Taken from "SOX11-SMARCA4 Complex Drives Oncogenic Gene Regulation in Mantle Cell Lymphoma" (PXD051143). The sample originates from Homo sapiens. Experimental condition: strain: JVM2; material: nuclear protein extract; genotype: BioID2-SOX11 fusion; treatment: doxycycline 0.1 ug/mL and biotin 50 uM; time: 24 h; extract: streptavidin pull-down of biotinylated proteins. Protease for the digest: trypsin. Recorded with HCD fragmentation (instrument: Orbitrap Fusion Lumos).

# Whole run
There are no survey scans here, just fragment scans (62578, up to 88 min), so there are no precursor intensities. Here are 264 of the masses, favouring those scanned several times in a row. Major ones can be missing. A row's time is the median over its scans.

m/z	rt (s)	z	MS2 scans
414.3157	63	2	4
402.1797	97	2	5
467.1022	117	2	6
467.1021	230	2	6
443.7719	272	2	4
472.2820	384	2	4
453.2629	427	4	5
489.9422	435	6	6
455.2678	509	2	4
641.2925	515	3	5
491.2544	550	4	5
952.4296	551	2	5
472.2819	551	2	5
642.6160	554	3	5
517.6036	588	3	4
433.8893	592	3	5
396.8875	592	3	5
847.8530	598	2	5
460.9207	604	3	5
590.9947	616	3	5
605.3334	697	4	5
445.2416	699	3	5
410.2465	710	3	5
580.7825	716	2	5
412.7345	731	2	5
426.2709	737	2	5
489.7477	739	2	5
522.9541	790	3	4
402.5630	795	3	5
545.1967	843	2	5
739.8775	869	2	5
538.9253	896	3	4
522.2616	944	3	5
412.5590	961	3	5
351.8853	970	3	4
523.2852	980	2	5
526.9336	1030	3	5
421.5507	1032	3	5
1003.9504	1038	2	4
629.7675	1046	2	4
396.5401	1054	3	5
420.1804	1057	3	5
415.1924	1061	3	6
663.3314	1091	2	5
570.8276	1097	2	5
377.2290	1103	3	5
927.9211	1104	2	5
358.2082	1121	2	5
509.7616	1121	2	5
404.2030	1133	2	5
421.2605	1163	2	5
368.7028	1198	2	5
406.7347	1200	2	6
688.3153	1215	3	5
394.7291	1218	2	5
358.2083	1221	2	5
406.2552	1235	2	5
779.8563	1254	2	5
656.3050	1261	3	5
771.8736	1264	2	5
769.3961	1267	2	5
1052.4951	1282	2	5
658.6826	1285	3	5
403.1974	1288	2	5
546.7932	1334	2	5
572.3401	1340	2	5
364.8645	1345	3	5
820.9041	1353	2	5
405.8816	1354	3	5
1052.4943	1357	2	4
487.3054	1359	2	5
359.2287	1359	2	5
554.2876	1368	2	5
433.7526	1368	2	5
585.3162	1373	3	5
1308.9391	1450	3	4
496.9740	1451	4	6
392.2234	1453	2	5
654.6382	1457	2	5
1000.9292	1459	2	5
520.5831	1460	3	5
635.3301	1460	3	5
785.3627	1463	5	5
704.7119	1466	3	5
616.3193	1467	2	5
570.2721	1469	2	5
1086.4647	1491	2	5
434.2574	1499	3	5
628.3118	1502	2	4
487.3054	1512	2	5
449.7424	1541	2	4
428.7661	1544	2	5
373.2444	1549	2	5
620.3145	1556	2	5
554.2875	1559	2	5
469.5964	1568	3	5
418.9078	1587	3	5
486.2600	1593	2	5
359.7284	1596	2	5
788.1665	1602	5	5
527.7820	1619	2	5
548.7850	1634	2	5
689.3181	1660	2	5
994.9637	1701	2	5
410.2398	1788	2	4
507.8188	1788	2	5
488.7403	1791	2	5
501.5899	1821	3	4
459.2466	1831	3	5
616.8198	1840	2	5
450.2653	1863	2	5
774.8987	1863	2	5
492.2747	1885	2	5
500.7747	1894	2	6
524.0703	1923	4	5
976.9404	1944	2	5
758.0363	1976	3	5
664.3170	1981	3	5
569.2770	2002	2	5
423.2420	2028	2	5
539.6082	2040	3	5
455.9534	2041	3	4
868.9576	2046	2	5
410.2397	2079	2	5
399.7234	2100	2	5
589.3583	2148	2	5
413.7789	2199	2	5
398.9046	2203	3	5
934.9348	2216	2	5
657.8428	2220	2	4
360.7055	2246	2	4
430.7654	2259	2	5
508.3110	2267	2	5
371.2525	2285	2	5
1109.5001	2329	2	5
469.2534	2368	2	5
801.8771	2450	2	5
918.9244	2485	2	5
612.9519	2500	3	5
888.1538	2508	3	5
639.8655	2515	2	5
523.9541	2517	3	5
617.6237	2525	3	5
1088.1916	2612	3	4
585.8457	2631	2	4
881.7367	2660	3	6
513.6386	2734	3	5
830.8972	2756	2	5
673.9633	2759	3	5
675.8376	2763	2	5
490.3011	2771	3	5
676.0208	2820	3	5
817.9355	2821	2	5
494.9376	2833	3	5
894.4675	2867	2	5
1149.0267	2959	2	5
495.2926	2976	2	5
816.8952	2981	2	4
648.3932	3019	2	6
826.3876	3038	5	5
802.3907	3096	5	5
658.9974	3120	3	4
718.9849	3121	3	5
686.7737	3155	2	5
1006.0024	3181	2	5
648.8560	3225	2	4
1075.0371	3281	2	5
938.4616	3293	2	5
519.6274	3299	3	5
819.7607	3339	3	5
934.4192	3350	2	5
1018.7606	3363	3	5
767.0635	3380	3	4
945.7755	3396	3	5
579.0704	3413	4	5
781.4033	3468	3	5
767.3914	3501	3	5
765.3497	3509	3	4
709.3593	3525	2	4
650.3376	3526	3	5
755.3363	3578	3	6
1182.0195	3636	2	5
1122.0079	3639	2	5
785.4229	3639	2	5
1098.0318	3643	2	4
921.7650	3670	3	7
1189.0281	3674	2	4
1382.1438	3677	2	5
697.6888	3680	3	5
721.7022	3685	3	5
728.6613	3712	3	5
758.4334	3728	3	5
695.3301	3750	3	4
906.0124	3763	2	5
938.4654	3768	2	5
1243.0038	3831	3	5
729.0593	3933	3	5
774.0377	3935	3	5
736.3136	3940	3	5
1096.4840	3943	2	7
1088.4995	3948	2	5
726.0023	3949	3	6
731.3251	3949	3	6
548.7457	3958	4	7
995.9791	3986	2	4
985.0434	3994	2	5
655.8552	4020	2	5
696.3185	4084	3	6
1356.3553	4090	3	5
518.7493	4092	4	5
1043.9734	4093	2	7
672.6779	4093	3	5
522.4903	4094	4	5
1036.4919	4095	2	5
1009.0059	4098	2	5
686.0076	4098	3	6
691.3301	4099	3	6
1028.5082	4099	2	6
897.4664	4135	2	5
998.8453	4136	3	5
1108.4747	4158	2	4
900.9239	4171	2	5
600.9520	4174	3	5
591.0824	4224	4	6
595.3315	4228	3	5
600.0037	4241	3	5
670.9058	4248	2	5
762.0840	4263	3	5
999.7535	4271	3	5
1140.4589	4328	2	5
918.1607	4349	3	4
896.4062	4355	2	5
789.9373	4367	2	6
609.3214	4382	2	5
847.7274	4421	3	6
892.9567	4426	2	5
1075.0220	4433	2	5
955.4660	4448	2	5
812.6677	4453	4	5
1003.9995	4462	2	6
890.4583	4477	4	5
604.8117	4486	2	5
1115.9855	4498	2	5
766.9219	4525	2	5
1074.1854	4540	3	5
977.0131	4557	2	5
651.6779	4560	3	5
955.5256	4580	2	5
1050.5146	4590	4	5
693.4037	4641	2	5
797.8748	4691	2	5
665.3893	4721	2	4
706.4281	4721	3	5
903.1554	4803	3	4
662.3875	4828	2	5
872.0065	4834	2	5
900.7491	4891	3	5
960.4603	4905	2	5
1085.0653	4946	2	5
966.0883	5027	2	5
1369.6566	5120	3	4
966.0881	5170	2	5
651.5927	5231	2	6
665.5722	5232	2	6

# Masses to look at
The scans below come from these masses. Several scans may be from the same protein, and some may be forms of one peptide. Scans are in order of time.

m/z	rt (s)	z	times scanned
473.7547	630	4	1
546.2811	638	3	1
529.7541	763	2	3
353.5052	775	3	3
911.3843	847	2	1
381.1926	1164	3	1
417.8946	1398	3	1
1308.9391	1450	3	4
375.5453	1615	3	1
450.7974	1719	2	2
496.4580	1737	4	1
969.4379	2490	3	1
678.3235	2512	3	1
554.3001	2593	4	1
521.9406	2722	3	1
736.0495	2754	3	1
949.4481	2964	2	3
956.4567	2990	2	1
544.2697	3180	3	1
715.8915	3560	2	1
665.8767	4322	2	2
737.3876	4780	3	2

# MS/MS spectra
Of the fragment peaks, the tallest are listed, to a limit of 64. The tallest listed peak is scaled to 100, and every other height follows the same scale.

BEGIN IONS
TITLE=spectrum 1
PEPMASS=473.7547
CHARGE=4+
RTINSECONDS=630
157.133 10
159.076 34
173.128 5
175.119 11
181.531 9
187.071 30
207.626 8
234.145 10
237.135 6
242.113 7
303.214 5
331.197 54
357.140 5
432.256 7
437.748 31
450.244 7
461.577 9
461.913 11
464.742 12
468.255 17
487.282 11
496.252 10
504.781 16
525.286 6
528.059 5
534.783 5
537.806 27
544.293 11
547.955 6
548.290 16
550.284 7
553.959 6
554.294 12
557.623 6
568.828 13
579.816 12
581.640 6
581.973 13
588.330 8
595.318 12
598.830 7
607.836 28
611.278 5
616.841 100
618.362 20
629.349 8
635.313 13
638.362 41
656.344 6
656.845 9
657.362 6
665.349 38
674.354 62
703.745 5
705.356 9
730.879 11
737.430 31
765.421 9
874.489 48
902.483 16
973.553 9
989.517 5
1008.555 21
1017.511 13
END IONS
Fragment ions:
175.119	y1
207.626	y3-18^2
303.214	y2
432.256	y3
579.816	y10^2
629.349	y11^2
635.313	b5
730.879	b13^2
Best candidate: VRTDYVVRPSTGEEKR, 0.90
Protein: Nuclear factor related to kappa-B-binding protein (NFRKB, Q6P4R8)

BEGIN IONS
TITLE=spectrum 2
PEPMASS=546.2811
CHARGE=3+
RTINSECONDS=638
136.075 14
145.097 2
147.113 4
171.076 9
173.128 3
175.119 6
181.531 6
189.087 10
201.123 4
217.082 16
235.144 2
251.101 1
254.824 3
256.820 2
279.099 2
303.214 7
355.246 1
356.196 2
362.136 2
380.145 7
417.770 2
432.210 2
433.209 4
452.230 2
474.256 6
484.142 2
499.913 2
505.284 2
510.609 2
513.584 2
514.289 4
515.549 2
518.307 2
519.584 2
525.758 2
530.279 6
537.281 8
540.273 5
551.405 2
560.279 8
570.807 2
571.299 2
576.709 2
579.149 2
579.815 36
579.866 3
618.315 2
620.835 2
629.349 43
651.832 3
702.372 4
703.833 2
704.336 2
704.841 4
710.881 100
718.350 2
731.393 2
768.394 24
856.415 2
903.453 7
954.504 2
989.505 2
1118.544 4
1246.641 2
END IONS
Compared with scan 1, the neutral mass is about 255.17 Da lighter. Recurring here: that scan's y1, y2, y10^2 and y11^2. Shifted by that mass: scan 1's b5 to 380.145 (b3 here).
Fragment ions:
136.075	imm. Y
175.119	y1
189.087	a2
217.082	b2
251.101	int. DY-28
279.099	int. DY
303.214	y2
355.246	int. VVR
362.136	b3-18
380.145	b3
452.230	y8^2
474.256	y12^3
518.307	int. YVVR
530.279	y9^2
540.273	prec-18^3
570.807	y10-18^2
571.299	y10-17^2
579.815	y10^2
618.315	y5
620.835	y11-17^2
629.349	y11^2
702.372	y12-17^2
710.881	y12^2
768.394	y13^2
903.453	y8
Best candidate: TDYVVRPSTGEEKR, 0.99
Protein: Nuclear factor related to kappa-B-binding protein (NFRKB, Q6P4R8)

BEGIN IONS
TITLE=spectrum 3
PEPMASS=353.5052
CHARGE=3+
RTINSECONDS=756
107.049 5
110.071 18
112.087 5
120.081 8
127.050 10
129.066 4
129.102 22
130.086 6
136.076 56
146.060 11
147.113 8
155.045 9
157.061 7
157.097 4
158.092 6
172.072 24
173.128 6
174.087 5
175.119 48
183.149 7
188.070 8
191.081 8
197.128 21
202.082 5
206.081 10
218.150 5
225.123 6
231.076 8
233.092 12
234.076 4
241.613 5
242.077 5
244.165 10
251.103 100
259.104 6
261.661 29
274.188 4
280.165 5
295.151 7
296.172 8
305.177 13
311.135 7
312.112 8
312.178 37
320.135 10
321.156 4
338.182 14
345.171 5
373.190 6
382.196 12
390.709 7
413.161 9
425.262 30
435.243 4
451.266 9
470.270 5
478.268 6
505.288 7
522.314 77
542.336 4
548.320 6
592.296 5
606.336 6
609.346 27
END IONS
Fragment ions:
110.071	imm. H
112.087	imm. R-17
136.076	imm. Y
158.092	y1-17
172.072	int. GN
174.087	int. NS-28
175.119	y1
202.082	int. NS
251.103	a2
259.104	int. GNS
261.661	y4^2
295.151	y2-17
296.172	y5-18^2
305.177	y5^2
312.178	y2
382.196	y7-17^2
390.709	y7^2
425.262	y3
505.288	y4-17
522.314	y4
609.346	y5
Best candidate: DYGNSPLHR, 0.99
Protein: Polypyrimidine tract-binding protein 1 (PTBP1, P26599)

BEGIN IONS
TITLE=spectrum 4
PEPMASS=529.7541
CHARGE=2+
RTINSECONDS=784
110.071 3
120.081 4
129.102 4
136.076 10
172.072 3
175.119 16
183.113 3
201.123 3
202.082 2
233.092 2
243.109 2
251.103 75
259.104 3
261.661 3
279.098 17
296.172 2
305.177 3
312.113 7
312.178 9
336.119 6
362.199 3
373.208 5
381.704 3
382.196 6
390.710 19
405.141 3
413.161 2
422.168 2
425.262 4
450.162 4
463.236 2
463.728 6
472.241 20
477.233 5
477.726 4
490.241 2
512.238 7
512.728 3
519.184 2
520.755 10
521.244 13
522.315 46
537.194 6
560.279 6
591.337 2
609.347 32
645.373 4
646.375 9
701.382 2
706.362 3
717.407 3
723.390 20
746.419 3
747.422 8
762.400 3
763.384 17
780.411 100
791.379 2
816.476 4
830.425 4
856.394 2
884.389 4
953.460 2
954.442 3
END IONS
The same neutral mass as scan 3, at another charge and at about the same time. Recurring here: that scan's y1, y2, y3, y4, y4^2, y5, y5^2 and y7^2.
Fragment ions:
110.071	imm. H
136.076	imm. Y
172.072	int. GN
175.119	y1
202.082	int. NS
251.103	a2
259.104	int. GNS
261.661	y4^2
279.098	b2
296.172	y5-18^2
305.177	y5^2
312.178	y2
336.119	b3
362.199	y6^2
381.704	y7-18^2
382.196	y7-17^2
390.710	y7^2
422.168	a4
425.262	y3
450.162	b4
463.236	y8-18^2
463.728	y8-17^2
472.241	y8^2
519.184	b5-18
521.244	prec-17^2
522.315	y4
537.194	b5
591.337	y5-18
609.347	y5
706.362	y6-17
723.390	y6
762.400	y7-18
763.384	y7-17
780.411	y7
856.394	a8
884.389	b8
Best candidate: DYGNSPLHR, 0.99
Protein: Polypyrimidine tract-binding protein 1 (PTBP1, P26599)

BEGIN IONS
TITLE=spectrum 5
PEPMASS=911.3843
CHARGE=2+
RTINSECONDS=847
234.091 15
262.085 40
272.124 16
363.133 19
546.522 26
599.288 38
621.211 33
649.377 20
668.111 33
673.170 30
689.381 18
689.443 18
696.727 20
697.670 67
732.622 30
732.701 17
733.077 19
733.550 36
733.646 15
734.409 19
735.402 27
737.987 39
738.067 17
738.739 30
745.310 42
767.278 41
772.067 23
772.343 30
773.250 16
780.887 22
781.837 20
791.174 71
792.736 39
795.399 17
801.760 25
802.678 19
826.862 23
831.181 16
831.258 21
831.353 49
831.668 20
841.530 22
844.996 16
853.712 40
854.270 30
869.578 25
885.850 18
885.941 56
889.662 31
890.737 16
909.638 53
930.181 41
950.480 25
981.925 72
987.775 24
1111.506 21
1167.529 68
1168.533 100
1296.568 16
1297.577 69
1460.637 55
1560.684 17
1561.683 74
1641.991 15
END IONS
Fragment ions:
234.091	a2
262.085	b2
363.133	b3
734.409	y7
950.480	y9
1167.529	y11
1296.568	y12
1560.684	y14
Best candidate: TC(cam)TYEGC(cam)SETTSQVAK, 0.90
Protein: Regulatory factor X-associated protein (RFXAP, O00287)

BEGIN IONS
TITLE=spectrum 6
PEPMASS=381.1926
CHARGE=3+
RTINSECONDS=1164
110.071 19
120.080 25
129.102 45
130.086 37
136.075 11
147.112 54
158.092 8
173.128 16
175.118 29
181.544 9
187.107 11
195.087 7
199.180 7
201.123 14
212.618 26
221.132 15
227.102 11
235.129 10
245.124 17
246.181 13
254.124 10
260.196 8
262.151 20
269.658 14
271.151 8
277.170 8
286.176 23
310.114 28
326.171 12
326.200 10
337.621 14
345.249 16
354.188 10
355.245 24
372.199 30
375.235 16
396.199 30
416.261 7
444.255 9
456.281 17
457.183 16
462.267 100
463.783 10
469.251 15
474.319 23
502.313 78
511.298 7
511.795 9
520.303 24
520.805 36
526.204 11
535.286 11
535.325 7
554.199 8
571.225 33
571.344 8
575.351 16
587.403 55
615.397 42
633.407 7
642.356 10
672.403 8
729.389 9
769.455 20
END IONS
Fragment ions:
110.071	imm. H
120.080	imm. F
129.102	y1-18
130.086	y1-17
147.112	y1
173.128	y3^2
246.181	y2
277.170	y5-18^2
286.176	y5^2
310.114	b3
326.171	int. PEV
345.249	y3
456.281	y4-18
457.183	b4
554.199	b5-17
571.225	b5
571.344	y5
Best candidate: DGHFNPEVVK, 0.99
Protein: Nuclear factor related to kappa-B-binding protein (NFRKB, Q6P4R8)
Probably co-isolated: TNRPPLSLSR [z=3] - y1 175.118, y2 262.151, b3 372.199, y3 375.235, y4 462.267, b4 469.251, y5 575.351, y6 672.403, y7 769.455

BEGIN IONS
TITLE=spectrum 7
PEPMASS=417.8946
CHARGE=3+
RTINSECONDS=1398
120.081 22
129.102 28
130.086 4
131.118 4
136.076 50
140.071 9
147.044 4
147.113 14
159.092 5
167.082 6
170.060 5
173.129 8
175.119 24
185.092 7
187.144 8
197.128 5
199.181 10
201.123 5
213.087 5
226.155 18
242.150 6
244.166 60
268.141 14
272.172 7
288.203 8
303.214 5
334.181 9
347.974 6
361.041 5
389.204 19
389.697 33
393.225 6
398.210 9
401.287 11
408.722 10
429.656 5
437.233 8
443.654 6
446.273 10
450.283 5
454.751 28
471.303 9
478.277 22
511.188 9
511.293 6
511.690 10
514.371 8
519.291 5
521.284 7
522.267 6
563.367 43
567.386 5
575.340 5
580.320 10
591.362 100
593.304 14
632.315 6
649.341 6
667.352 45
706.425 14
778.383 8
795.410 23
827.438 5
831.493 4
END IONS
Fragment ions:
136.076	imm. Y
175.119	y1
213.087	b2-18
303.214	y2
334.181	y5^2
389.204	y6-18^2
389.697	y6-17^2
398.210	y6^2
454.751	y7^2
511.293	y8^2
580.320	y4
649.341	y5-18
667.352	y5
778.383	y6-17
795.410	y6
Best candidate: ETLLQSYNKR, 0.99
Protein: Mediator of RNA polymerase II transcription subunit 22 (MED22, Q15528)

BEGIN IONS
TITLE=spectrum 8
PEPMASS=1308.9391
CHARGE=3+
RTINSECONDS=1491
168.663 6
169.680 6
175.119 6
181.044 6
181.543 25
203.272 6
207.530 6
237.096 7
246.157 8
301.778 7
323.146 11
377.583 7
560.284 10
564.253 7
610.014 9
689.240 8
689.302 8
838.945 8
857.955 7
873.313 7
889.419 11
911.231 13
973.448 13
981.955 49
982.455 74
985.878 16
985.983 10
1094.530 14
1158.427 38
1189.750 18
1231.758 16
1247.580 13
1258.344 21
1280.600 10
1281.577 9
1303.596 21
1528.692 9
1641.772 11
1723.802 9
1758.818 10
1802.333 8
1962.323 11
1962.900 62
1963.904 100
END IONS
Fragment ions: no assignments
Best candidate: unassigned

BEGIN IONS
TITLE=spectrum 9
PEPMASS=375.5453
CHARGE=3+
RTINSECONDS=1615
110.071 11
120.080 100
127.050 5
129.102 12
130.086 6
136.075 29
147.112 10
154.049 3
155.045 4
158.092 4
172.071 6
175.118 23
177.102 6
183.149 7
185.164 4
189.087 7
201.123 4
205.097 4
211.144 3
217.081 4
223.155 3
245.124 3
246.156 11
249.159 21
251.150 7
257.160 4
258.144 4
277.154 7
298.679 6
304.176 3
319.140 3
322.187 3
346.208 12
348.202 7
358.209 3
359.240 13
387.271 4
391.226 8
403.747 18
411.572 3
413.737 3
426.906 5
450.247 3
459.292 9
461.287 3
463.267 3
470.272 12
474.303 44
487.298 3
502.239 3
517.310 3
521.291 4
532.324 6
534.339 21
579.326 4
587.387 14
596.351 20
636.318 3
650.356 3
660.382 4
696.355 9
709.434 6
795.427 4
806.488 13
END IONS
Fragment ions:
110.071	imm. H
120.080	imm. F
129.102	y1-18
130.086	y1-17
147.112	y1
177.102	a2
205.097	b2
257.160	y2-18
258.144	y2-17
298.679	y5^2
319.140	b3
322.187	int. HIA
346.208	y3
348.202	int. PLH
403.747	y7^2
450.247	int. HIAQ
459.292	y4
461.287	int. PLHI
532.324	int. PLHIA
579.326	y5-17
596.351	y5
660.382	int. PLHIAQ
709.434	y6
806.488	y7
Best candidate: FGNPLHIAQK, 0.99
Protein: Nuclear factor related to kappa-B-binding protein (NFRKB, Q6P4R8)

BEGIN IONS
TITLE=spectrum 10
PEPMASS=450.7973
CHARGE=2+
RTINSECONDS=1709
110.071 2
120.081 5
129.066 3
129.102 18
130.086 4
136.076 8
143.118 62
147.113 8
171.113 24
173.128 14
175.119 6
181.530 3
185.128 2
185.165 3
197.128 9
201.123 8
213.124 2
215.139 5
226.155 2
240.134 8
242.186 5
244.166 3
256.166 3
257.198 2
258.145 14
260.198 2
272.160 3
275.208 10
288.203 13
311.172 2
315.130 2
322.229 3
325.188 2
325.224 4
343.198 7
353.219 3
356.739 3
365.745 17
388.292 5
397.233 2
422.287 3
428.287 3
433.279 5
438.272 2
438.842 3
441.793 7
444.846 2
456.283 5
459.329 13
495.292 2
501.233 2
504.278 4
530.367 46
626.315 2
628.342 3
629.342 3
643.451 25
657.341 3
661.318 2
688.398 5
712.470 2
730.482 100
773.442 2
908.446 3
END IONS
Fragment ions:
129.102	y1-18
130.086	y1-17
147.113	y1
213.124	b4-17^2
240.134	b2-18
242.186	y2-18
258.145	b2
260.198	y2
311.172	b3-18
322.229	y6^2
388.292	y3
441.793	prec-18^2
459.329	y4
495.292	b5-18
643.451	y6
Best candidate: KEALAKIK, 0.70; none of these, 0.30

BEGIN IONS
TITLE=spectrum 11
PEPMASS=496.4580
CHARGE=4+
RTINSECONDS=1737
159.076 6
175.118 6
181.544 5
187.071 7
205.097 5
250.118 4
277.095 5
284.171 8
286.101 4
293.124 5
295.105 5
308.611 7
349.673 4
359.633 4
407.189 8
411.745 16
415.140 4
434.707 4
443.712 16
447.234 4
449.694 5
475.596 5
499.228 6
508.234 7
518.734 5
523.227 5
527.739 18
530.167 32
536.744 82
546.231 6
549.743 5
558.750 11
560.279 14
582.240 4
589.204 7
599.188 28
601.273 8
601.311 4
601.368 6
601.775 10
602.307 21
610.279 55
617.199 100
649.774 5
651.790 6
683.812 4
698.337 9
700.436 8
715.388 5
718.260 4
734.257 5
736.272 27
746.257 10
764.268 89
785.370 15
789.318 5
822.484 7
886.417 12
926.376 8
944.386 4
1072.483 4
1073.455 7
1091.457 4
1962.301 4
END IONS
Fragment ions:
175.118	y1
407.189	y10^3
546.231	y9^2
601.273	y10-18^2
601.775	y10-18^2 M+1
610.279	y10^2
746.257	b5-18
764.268	b5
1073.455	y9-18
1091.457	y9
Best candidate: M(ox)EWWDKSEESEEEPR, 0.55; none of these, 0.45
Protein: Speedy protein E1 (SPDYE1, Q8NFV5), if the peptide is right

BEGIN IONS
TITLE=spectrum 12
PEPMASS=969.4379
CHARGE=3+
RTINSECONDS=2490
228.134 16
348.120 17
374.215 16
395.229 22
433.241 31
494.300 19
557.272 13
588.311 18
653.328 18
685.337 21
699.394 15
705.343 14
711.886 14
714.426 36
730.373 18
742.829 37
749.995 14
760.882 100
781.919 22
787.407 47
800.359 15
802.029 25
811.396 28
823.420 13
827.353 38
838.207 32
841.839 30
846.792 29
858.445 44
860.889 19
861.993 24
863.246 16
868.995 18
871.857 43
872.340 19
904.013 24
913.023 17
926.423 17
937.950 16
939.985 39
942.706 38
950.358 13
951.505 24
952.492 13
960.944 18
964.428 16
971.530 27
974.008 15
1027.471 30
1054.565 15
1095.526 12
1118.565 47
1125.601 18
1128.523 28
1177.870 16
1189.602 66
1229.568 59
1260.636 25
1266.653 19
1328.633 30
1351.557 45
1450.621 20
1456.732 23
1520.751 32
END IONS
Fragment ions:
433.241	y4
653.328	y6
685.337	b6
800.359	b7
811.396	y8
926.423	y9
1027.471	y10
1128.523	y11
1229.568	y12
1328.633	y13
1351.557	b12
1450.621	b13
Best candidate: SPVQC(cam)IDYSGDEVQVTTTDGTGYSAQK, 0.90
Protein: Lysine-specific histone demethylase 2 (KDM1B, Q8NB78)

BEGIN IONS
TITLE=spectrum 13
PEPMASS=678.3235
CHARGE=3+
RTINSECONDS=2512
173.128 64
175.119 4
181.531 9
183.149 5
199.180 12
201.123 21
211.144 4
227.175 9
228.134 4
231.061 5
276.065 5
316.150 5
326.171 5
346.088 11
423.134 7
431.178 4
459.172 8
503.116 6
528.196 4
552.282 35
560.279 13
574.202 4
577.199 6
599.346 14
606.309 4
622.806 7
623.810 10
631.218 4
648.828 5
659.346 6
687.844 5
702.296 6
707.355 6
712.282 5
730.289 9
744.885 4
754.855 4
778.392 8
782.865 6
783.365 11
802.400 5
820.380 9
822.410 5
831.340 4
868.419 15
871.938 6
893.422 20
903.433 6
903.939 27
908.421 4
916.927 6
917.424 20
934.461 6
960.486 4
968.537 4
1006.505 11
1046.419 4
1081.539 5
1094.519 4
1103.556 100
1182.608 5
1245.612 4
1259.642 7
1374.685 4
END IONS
Fragment ions:
173.128	a2
183.149	int. PL-28
201.123	b2
211.144	int. PL
231.061	int. DD
316.150	b3
326.171	int. PLD
346.088	int. DDD
431.178	b4
459.172	int. LDDD
528.196	b5-18
552.282	y10^2
606.309	y5
687.844	y13^2
707.355	y6
778.392	y7
831.340	b8
893.422	y8
908.421	y17-17^2
916.927	y17^2
1006.505	y9
1103.556	y10
1259.642	y12
1374.685	y13
Best candidate: SLDDDLDGVPLDATEDSKK, 0.99
Protein: U2 snRNP-associated SURP motif-containing protein (U2SURP, O15042)

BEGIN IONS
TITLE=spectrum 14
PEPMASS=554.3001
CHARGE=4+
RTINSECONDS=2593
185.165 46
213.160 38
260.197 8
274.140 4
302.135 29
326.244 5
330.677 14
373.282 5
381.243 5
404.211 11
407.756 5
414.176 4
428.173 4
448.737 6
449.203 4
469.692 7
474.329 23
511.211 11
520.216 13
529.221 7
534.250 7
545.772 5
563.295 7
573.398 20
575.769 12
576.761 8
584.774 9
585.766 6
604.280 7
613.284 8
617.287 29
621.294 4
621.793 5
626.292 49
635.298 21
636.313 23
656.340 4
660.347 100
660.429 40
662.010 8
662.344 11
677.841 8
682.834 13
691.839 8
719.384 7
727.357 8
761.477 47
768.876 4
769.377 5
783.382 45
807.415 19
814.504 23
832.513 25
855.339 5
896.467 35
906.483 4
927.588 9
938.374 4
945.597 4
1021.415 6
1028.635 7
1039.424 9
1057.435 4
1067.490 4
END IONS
Fragment ions:
185.165	a2
213.160	b2
260.197	y2
373.282	y3
381.243	y7^2
407.756	y8-18^2
474.329	y4
534.250	b10^2
573.398	y5
575.769	b11-18^2
584.774	b11^2
626.292	b12-18^2
635.298	b12^2
660.429	y6
682.834	b13-18^2
691.839	b13^2
727.357	b14^2
761.477	y7
768.876	b15-18^2
769.377	b15-18^2 M+1
814.504	y8-18
832.513	y8
927.588	y9-18
945.597	y9
1028.635	y10-18
1067.490	b10
Best candidate: IVASSHDHGYTTLATSVTLLK, 0.99
Protein: a variant or close relative of SWI/SNF-related matrix-associated actin-dependent regulator of chromatin subfamily B member 1 (SMARCB1, Q12824)
Probably co-isolated: SDVFPGPSFR [z=2] - b3 302.135, b4 449.203, y5 563.295, y6 660.347, y7 807.415, y8 906.483

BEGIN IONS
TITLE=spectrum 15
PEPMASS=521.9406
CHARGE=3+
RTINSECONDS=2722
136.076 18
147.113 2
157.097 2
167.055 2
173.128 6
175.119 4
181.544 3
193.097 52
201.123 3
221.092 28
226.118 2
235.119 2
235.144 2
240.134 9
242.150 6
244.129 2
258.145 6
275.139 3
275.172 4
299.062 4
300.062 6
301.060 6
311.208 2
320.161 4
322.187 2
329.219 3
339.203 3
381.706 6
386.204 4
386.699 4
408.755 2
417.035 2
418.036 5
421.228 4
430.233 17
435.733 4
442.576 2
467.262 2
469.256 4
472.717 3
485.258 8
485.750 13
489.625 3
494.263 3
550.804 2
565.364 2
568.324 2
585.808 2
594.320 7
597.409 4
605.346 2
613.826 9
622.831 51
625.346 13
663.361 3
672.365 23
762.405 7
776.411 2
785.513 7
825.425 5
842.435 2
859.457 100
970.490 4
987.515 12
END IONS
Fragment ions:
136.076	imm. Y
157.097	int. VG
173.128	int. SI-28
175.119	y1
193.097	a2
201.123	int. SI
221.092	b2
226.118	int. QP
235.119	int. PH
240.134	int. GSI-18
242.150	int. IQ
244.129	int. VGS
258.145	int. GSI
320.161	b3
322.187	y2
339.203	int. IQP
381.706	y6^2
386.204	int. GSIQ
430.233	y7^2
469.256	y3
485.750	y8-17^2
494.263	y8^2
550.804	y9^2
568.324	y4
585.808	y10-17^2
594.320	y10^2
613.826	y11-18^2
622.831	y11^2
625.346	y5
663.361	y12-18^2
672.365	y12^2
762.405	y6
842.435	y7-17
859.457	y7
970.490	y8-17
987.515	y8
Best candidate: GYVGSIQPHGVFFR, 0.99
Protein: Protein RRP5 homolog (PDCD11, Q14690)

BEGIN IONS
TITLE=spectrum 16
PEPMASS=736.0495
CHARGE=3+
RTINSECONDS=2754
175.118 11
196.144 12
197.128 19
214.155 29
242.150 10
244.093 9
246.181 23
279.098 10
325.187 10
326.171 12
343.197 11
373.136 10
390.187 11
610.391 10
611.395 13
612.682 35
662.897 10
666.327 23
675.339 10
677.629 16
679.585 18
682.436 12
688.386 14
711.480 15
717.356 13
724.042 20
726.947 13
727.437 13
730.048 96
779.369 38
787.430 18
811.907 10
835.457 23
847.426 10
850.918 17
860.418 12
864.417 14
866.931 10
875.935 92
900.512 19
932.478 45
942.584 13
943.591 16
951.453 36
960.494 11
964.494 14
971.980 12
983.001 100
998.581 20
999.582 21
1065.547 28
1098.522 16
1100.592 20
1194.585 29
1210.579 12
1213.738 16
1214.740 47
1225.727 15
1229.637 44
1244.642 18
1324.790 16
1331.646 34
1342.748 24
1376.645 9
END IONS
Fragment ions:
214.155	a2
242.150	b2
246.181	y2
325.187	b3-18
326.171	b3-17
343.197	b3
666.327	y11^2
688.386	y6
730.048	prec-18^3
811.907	y13^2
835.457	y7
847.426	y14^2
850.918	b15-18^2
866.931	y15-18^2
875.935	y15^2
932.478	y16^2
964.494	y8
971.980	b17-18^2
983.001	y17^2
1065.547	y9
1194.585	y10
1331.646	y11
Best candidate: QLTLGAYKHETEFAELEVK, 0.99
Protein: YEATS domain-containing protein 4 (YEATS4, O95619)
Probably co-isolated: ENEFSFEDNAIR [z=2] - y1 175.118, b2 244.093, b3 373.136, y6 717.356, y7 864.417, y8 951.453, y9 1098.522

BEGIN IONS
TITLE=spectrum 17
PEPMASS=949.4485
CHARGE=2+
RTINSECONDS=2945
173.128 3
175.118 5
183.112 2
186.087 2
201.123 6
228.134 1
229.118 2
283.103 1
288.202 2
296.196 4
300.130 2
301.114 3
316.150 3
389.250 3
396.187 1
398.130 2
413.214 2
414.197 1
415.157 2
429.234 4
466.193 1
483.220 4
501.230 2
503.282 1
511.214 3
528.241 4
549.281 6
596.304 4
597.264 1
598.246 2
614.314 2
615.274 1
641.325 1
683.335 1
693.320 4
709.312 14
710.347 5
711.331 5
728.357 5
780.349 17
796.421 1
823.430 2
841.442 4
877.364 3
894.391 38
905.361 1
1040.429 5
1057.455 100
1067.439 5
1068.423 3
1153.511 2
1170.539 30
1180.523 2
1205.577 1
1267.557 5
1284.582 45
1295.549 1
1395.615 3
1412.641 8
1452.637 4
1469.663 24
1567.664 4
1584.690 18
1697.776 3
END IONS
Fragment ions:
173.128	a2
175.118	y1
183.112	b2-18
186.087	int. GQ
201.123	b2
228.134	int. NI
229.118	int. LD
288.202	y2
296.196	b3-18
300.130	int. GQN
301.114	int. DGQ
316.150	int. SLD
389.250	y3
413.214	int. GQNI
414.197	int. LDGQ
415.157	int. DGQN
429.234	b4
549.281	y4
596.304	b6-18
614.314	b6
709.312	y5
710.347	b7-18
711.331	b7-17
728.357	b7
780.349	y6
823.430	b8-18
841.442	b8
877.364	y7-17
894.391	y7
1040.429	y8-17
1057.455	y8
1153.511	y9-17
1170.539	y9
1267.557	y10-17
1284.582	y10
1395.615	y11-17
1412.641	y11
1452.637	y12-17
1469.663	y12
1567.664	y13-17
1584.690	y13
1697.776	y14
Best candidate: LSLDGQNIYNAC(cam)C(cam)TLR, 0.99
Protein: Polypyrimidine tract-binding protein 1 (PTBP1, P26599)

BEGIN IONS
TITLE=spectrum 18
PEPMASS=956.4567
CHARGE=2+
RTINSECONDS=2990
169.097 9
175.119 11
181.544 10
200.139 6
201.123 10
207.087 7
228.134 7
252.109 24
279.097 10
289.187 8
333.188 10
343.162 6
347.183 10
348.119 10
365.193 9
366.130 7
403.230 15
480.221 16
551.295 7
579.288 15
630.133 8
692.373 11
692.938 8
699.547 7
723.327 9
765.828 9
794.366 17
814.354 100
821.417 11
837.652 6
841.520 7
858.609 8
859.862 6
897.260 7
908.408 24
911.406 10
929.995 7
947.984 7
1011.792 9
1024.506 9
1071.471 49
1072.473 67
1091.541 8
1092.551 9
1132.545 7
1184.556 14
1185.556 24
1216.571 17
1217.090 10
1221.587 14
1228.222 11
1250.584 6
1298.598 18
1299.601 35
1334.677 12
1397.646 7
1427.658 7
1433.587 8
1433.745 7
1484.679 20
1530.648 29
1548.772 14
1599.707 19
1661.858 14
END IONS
Relative to scan 17, this peptide measures about 14.02 Da heavier. Shared peaks include that scan's b2 and y1. Moved by the same mass: scan 17's y5 to 723.327, y6 to 794.366, y7 to 908.408, y8 to 1071.471, y9 to 1184.556.
Fragment ions:
175.119	y1
201.123	b2
723.327	y5
794.366	y6
908.408	y7
1071.471	y8
1184.556	y9
1298.598	y10
Best candidate: LSLDGQNIYNAC(cam)C(pam)TLR, 0.70; none of these, 0.30
Protein: Polypyrimidine tract-binding protein 1 (PTBP1, P26599), if the peptide is right

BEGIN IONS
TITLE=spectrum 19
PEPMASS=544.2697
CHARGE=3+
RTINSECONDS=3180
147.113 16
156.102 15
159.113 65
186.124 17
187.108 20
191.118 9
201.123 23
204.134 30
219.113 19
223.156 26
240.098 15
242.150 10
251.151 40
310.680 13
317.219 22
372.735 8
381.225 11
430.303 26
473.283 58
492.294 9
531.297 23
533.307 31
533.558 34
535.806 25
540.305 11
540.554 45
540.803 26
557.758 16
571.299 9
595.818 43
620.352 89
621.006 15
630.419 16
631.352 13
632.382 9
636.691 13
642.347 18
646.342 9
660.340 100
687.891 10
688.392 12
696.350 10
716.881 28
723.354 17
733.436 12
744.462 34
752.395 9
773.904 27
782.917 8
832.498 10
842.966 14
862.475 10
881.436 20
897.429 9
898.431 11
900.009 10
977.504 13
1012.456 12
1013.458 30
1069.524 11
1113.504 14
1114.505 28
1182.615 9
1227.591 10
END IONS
Fragment ions: no assignments
Best candidate: unidentified

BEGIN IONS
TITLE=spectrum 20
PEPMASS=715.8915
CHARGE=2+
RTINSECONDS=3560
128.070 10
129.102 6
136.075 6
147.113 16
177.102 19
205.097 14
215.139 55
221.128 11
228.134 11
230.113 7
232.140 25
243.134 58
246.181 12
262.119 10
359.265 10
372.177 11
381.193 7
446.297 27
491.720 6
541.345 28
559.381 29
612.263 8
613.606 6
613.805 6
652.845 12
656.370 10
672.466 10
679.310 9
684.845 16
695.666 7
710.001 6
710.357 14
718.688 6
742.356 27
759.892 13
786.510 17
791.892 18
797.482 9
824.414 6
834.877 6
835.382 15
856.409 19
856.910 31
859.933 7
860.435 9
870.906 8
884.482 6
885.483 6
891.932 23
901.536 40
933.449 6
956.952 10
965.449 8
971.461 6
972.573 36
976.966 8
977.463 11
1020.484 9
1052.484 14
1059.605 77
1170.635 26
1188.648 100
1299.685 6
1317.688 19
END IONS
Fragment ions:
129.102	y1-18
147.113	y1
215.139	a2
228.134	int. NI
243.134	b2
246.181	y2
359.265	y3
372.177	b3
446.297	y4
559.381	y5
672.466	y6
786.510	y7
901.536	y8
972.573	y9
1059.605	y10
1170.635	y11-18
1188.648	y11
1299.685	y12-18
1317.688	y12
Best candidate: LEESADNILSIVK, 0.99
Protein: Regulatory factor X-associated protein (RFXAP, O00287)

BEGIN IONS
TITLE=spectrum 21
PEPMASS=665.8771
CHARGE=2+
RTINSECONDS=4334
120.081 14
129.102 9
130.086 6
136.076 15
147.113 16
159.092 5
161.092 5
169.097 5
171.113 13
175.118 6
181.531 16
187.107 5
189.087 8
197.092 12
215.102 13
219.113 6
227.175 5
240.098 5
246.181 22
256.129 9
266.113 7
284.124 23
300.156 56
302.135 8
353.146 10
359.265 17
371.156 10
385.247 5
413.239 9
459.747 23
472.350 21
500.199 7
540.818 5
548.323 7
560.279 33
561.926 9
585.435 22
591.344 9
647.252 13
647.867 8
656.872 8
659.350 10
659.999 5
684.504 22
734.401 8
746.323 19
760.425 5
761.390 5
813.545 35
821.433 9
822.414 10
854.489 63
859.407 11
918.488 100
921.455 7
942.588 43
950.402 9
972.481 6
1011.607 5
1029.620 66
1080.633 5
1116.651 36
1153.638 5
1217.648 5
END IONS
Fragment ions:
129.102	y1-18
130.086	y1-17
147.113	y1
161.092	int. TS-28
187.107	a2
189.087	int. TS
197.092	b2-18
215.102	b2
227.175	int. LL
246.181	y2
284.124	b3-18
302.135	b3
359.265	y3
371.156	b4-18
472.350	y4
500.199	b5-18
585.435	y5
647.252	b6
656.872	prec-18^2
684.504	y6
746.323	b7
813.545	y7
859.407	b8
942.588	y8
972.481	b9
1011.607	y9-18
1029.620	y9
1116.651	y10
Best candidate: (ac)-ATSSEEVLLIVK, 0.99
Protein: General transcription factor IIH subunit 1 (GTF2H1, P32780)

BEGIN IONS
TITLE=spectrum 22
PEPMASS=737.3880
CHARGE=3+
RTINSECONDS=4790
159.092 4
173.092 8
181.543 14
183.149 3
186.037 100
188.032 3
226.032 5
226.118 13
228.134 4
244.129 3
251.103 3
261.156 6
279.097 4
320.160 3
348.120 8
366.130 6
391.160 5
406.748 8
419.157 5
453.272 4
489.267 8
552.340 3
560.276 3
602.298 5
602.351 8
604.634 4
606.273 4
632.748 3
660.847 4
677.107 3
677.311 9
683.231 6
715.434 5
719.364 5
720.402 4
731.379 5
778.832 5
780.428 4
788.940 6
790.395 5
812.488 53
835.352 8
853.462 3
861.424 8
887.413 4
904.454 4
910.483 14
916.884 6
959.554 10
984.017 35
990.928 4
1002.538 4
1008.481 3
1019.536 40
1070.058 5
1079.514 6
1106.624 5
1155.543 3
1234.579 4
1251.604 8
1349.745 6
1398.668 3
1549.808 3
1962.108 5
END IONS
Fragment ions:
173.092	b2
226.118	b3-18
228.134	int. QV
244.129	b3
261.156	y2
320.160	int. TAF
391.160	int. FNE
406.748	y7^2
453.272	int. PLIE
489.267	y4
552.340	int. PLIEV
602.351	y5
715.434	y6
731.379	prec-18^3
780.428	y13-17^2
788.940	y13^2
812.488	y7
853.462	y14^2
910.483	y15^2
959.554	y8
984.017	y16^2
1019.536	y17^2
1070.058	y18^2
1106.624	y9
1234.579	b11-17
1251.604	b11
1349.745	y11
1398.668	b12
Best candidate: ATAFNEQVDKFFPLIEVNK, 0.99
Protein: Replication protein A 70 kDa DNA-binding subunit (RPA1, P27694)

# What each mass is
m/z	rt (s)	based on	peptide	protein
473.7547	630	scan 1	VRTDYVVRPSTGEEKR	NFRKB
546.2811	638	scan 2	TDYVVRPSTGEEKR	NFRKB
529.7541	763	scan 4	DYGNSPLHR	PTBP1
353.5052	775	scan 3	DYGNSPLHR	PTBP1
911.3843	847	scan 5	TC(cam)TYEGC(cam)SETTSQVAK	RFXAP
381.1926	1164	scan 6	DGHFNPEVVK	NFRKB
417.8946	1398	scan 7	ETLLQSYNKR	MED22
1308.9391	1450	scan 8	no label	-
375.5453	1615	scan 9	FGNPLHIAQK	NFRKB
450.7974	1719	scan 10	KEALAKIK (uncertain)	-
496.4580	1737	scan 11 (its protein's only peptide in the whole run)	M(ox)EWWDKSEESEEEPR (uncertain)	SPDYE1, if the peptide is right (rests on one peptide)
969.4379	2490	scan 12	SPVQC(cam)IDYSGDEVQVTTTDGTGYSAQK	KDM1B
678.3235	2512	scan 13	SLDDDLDGVPLDATEDSKK	U2SURP
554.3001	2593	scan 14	IVASSHDHGYTTLATSVTLLK	a variant or close relative of SMARCB1
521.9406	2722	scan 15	GYVGSIQPHGVFFR	PDCD11
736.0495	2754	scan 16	QLTLGAYKHETEFAELEVK	YEATS4
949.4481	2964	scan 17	LSLDGQNIYNAC(cam)C(cam)TLR	PTBP1
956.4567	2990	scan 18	LSLDGQNIYNAC(cam)C(pam)TLR (uncertain)	PTBP1, if the peptide is right
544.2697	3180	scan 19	no label	-
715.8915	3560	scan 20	LEESADNILSIVK	RFXAP
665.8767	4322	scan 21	(ac)-ATSSEEVLLIVK	GTF2H1
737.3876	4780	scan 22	ATAFNEQVDKFFPLIEVNK	RPA1

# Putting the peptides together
- Scans 1, 2, 6 and 9: 4 peptides of Nuclear factor related to kappa-B-binding protein (NFRKB, Q6P4R8). These scans cover residues 100-109, 113-122 and 504-519 of its 1299 residues.
- Scans 3, 4 and 17: 2 peptides of Polypyrimidine tract-binding protein 1 (PTBP1, P26599). These scans cover residues 239-254 and 455-463 of its 557 residues. Scan 18 may belong here too.
- Scans 5 and 20: 2 peptides of Regulatory factor X-associated protein (RFXAP, O00287). These scans cover residues 140-155 and 199-211 of its 272 residues.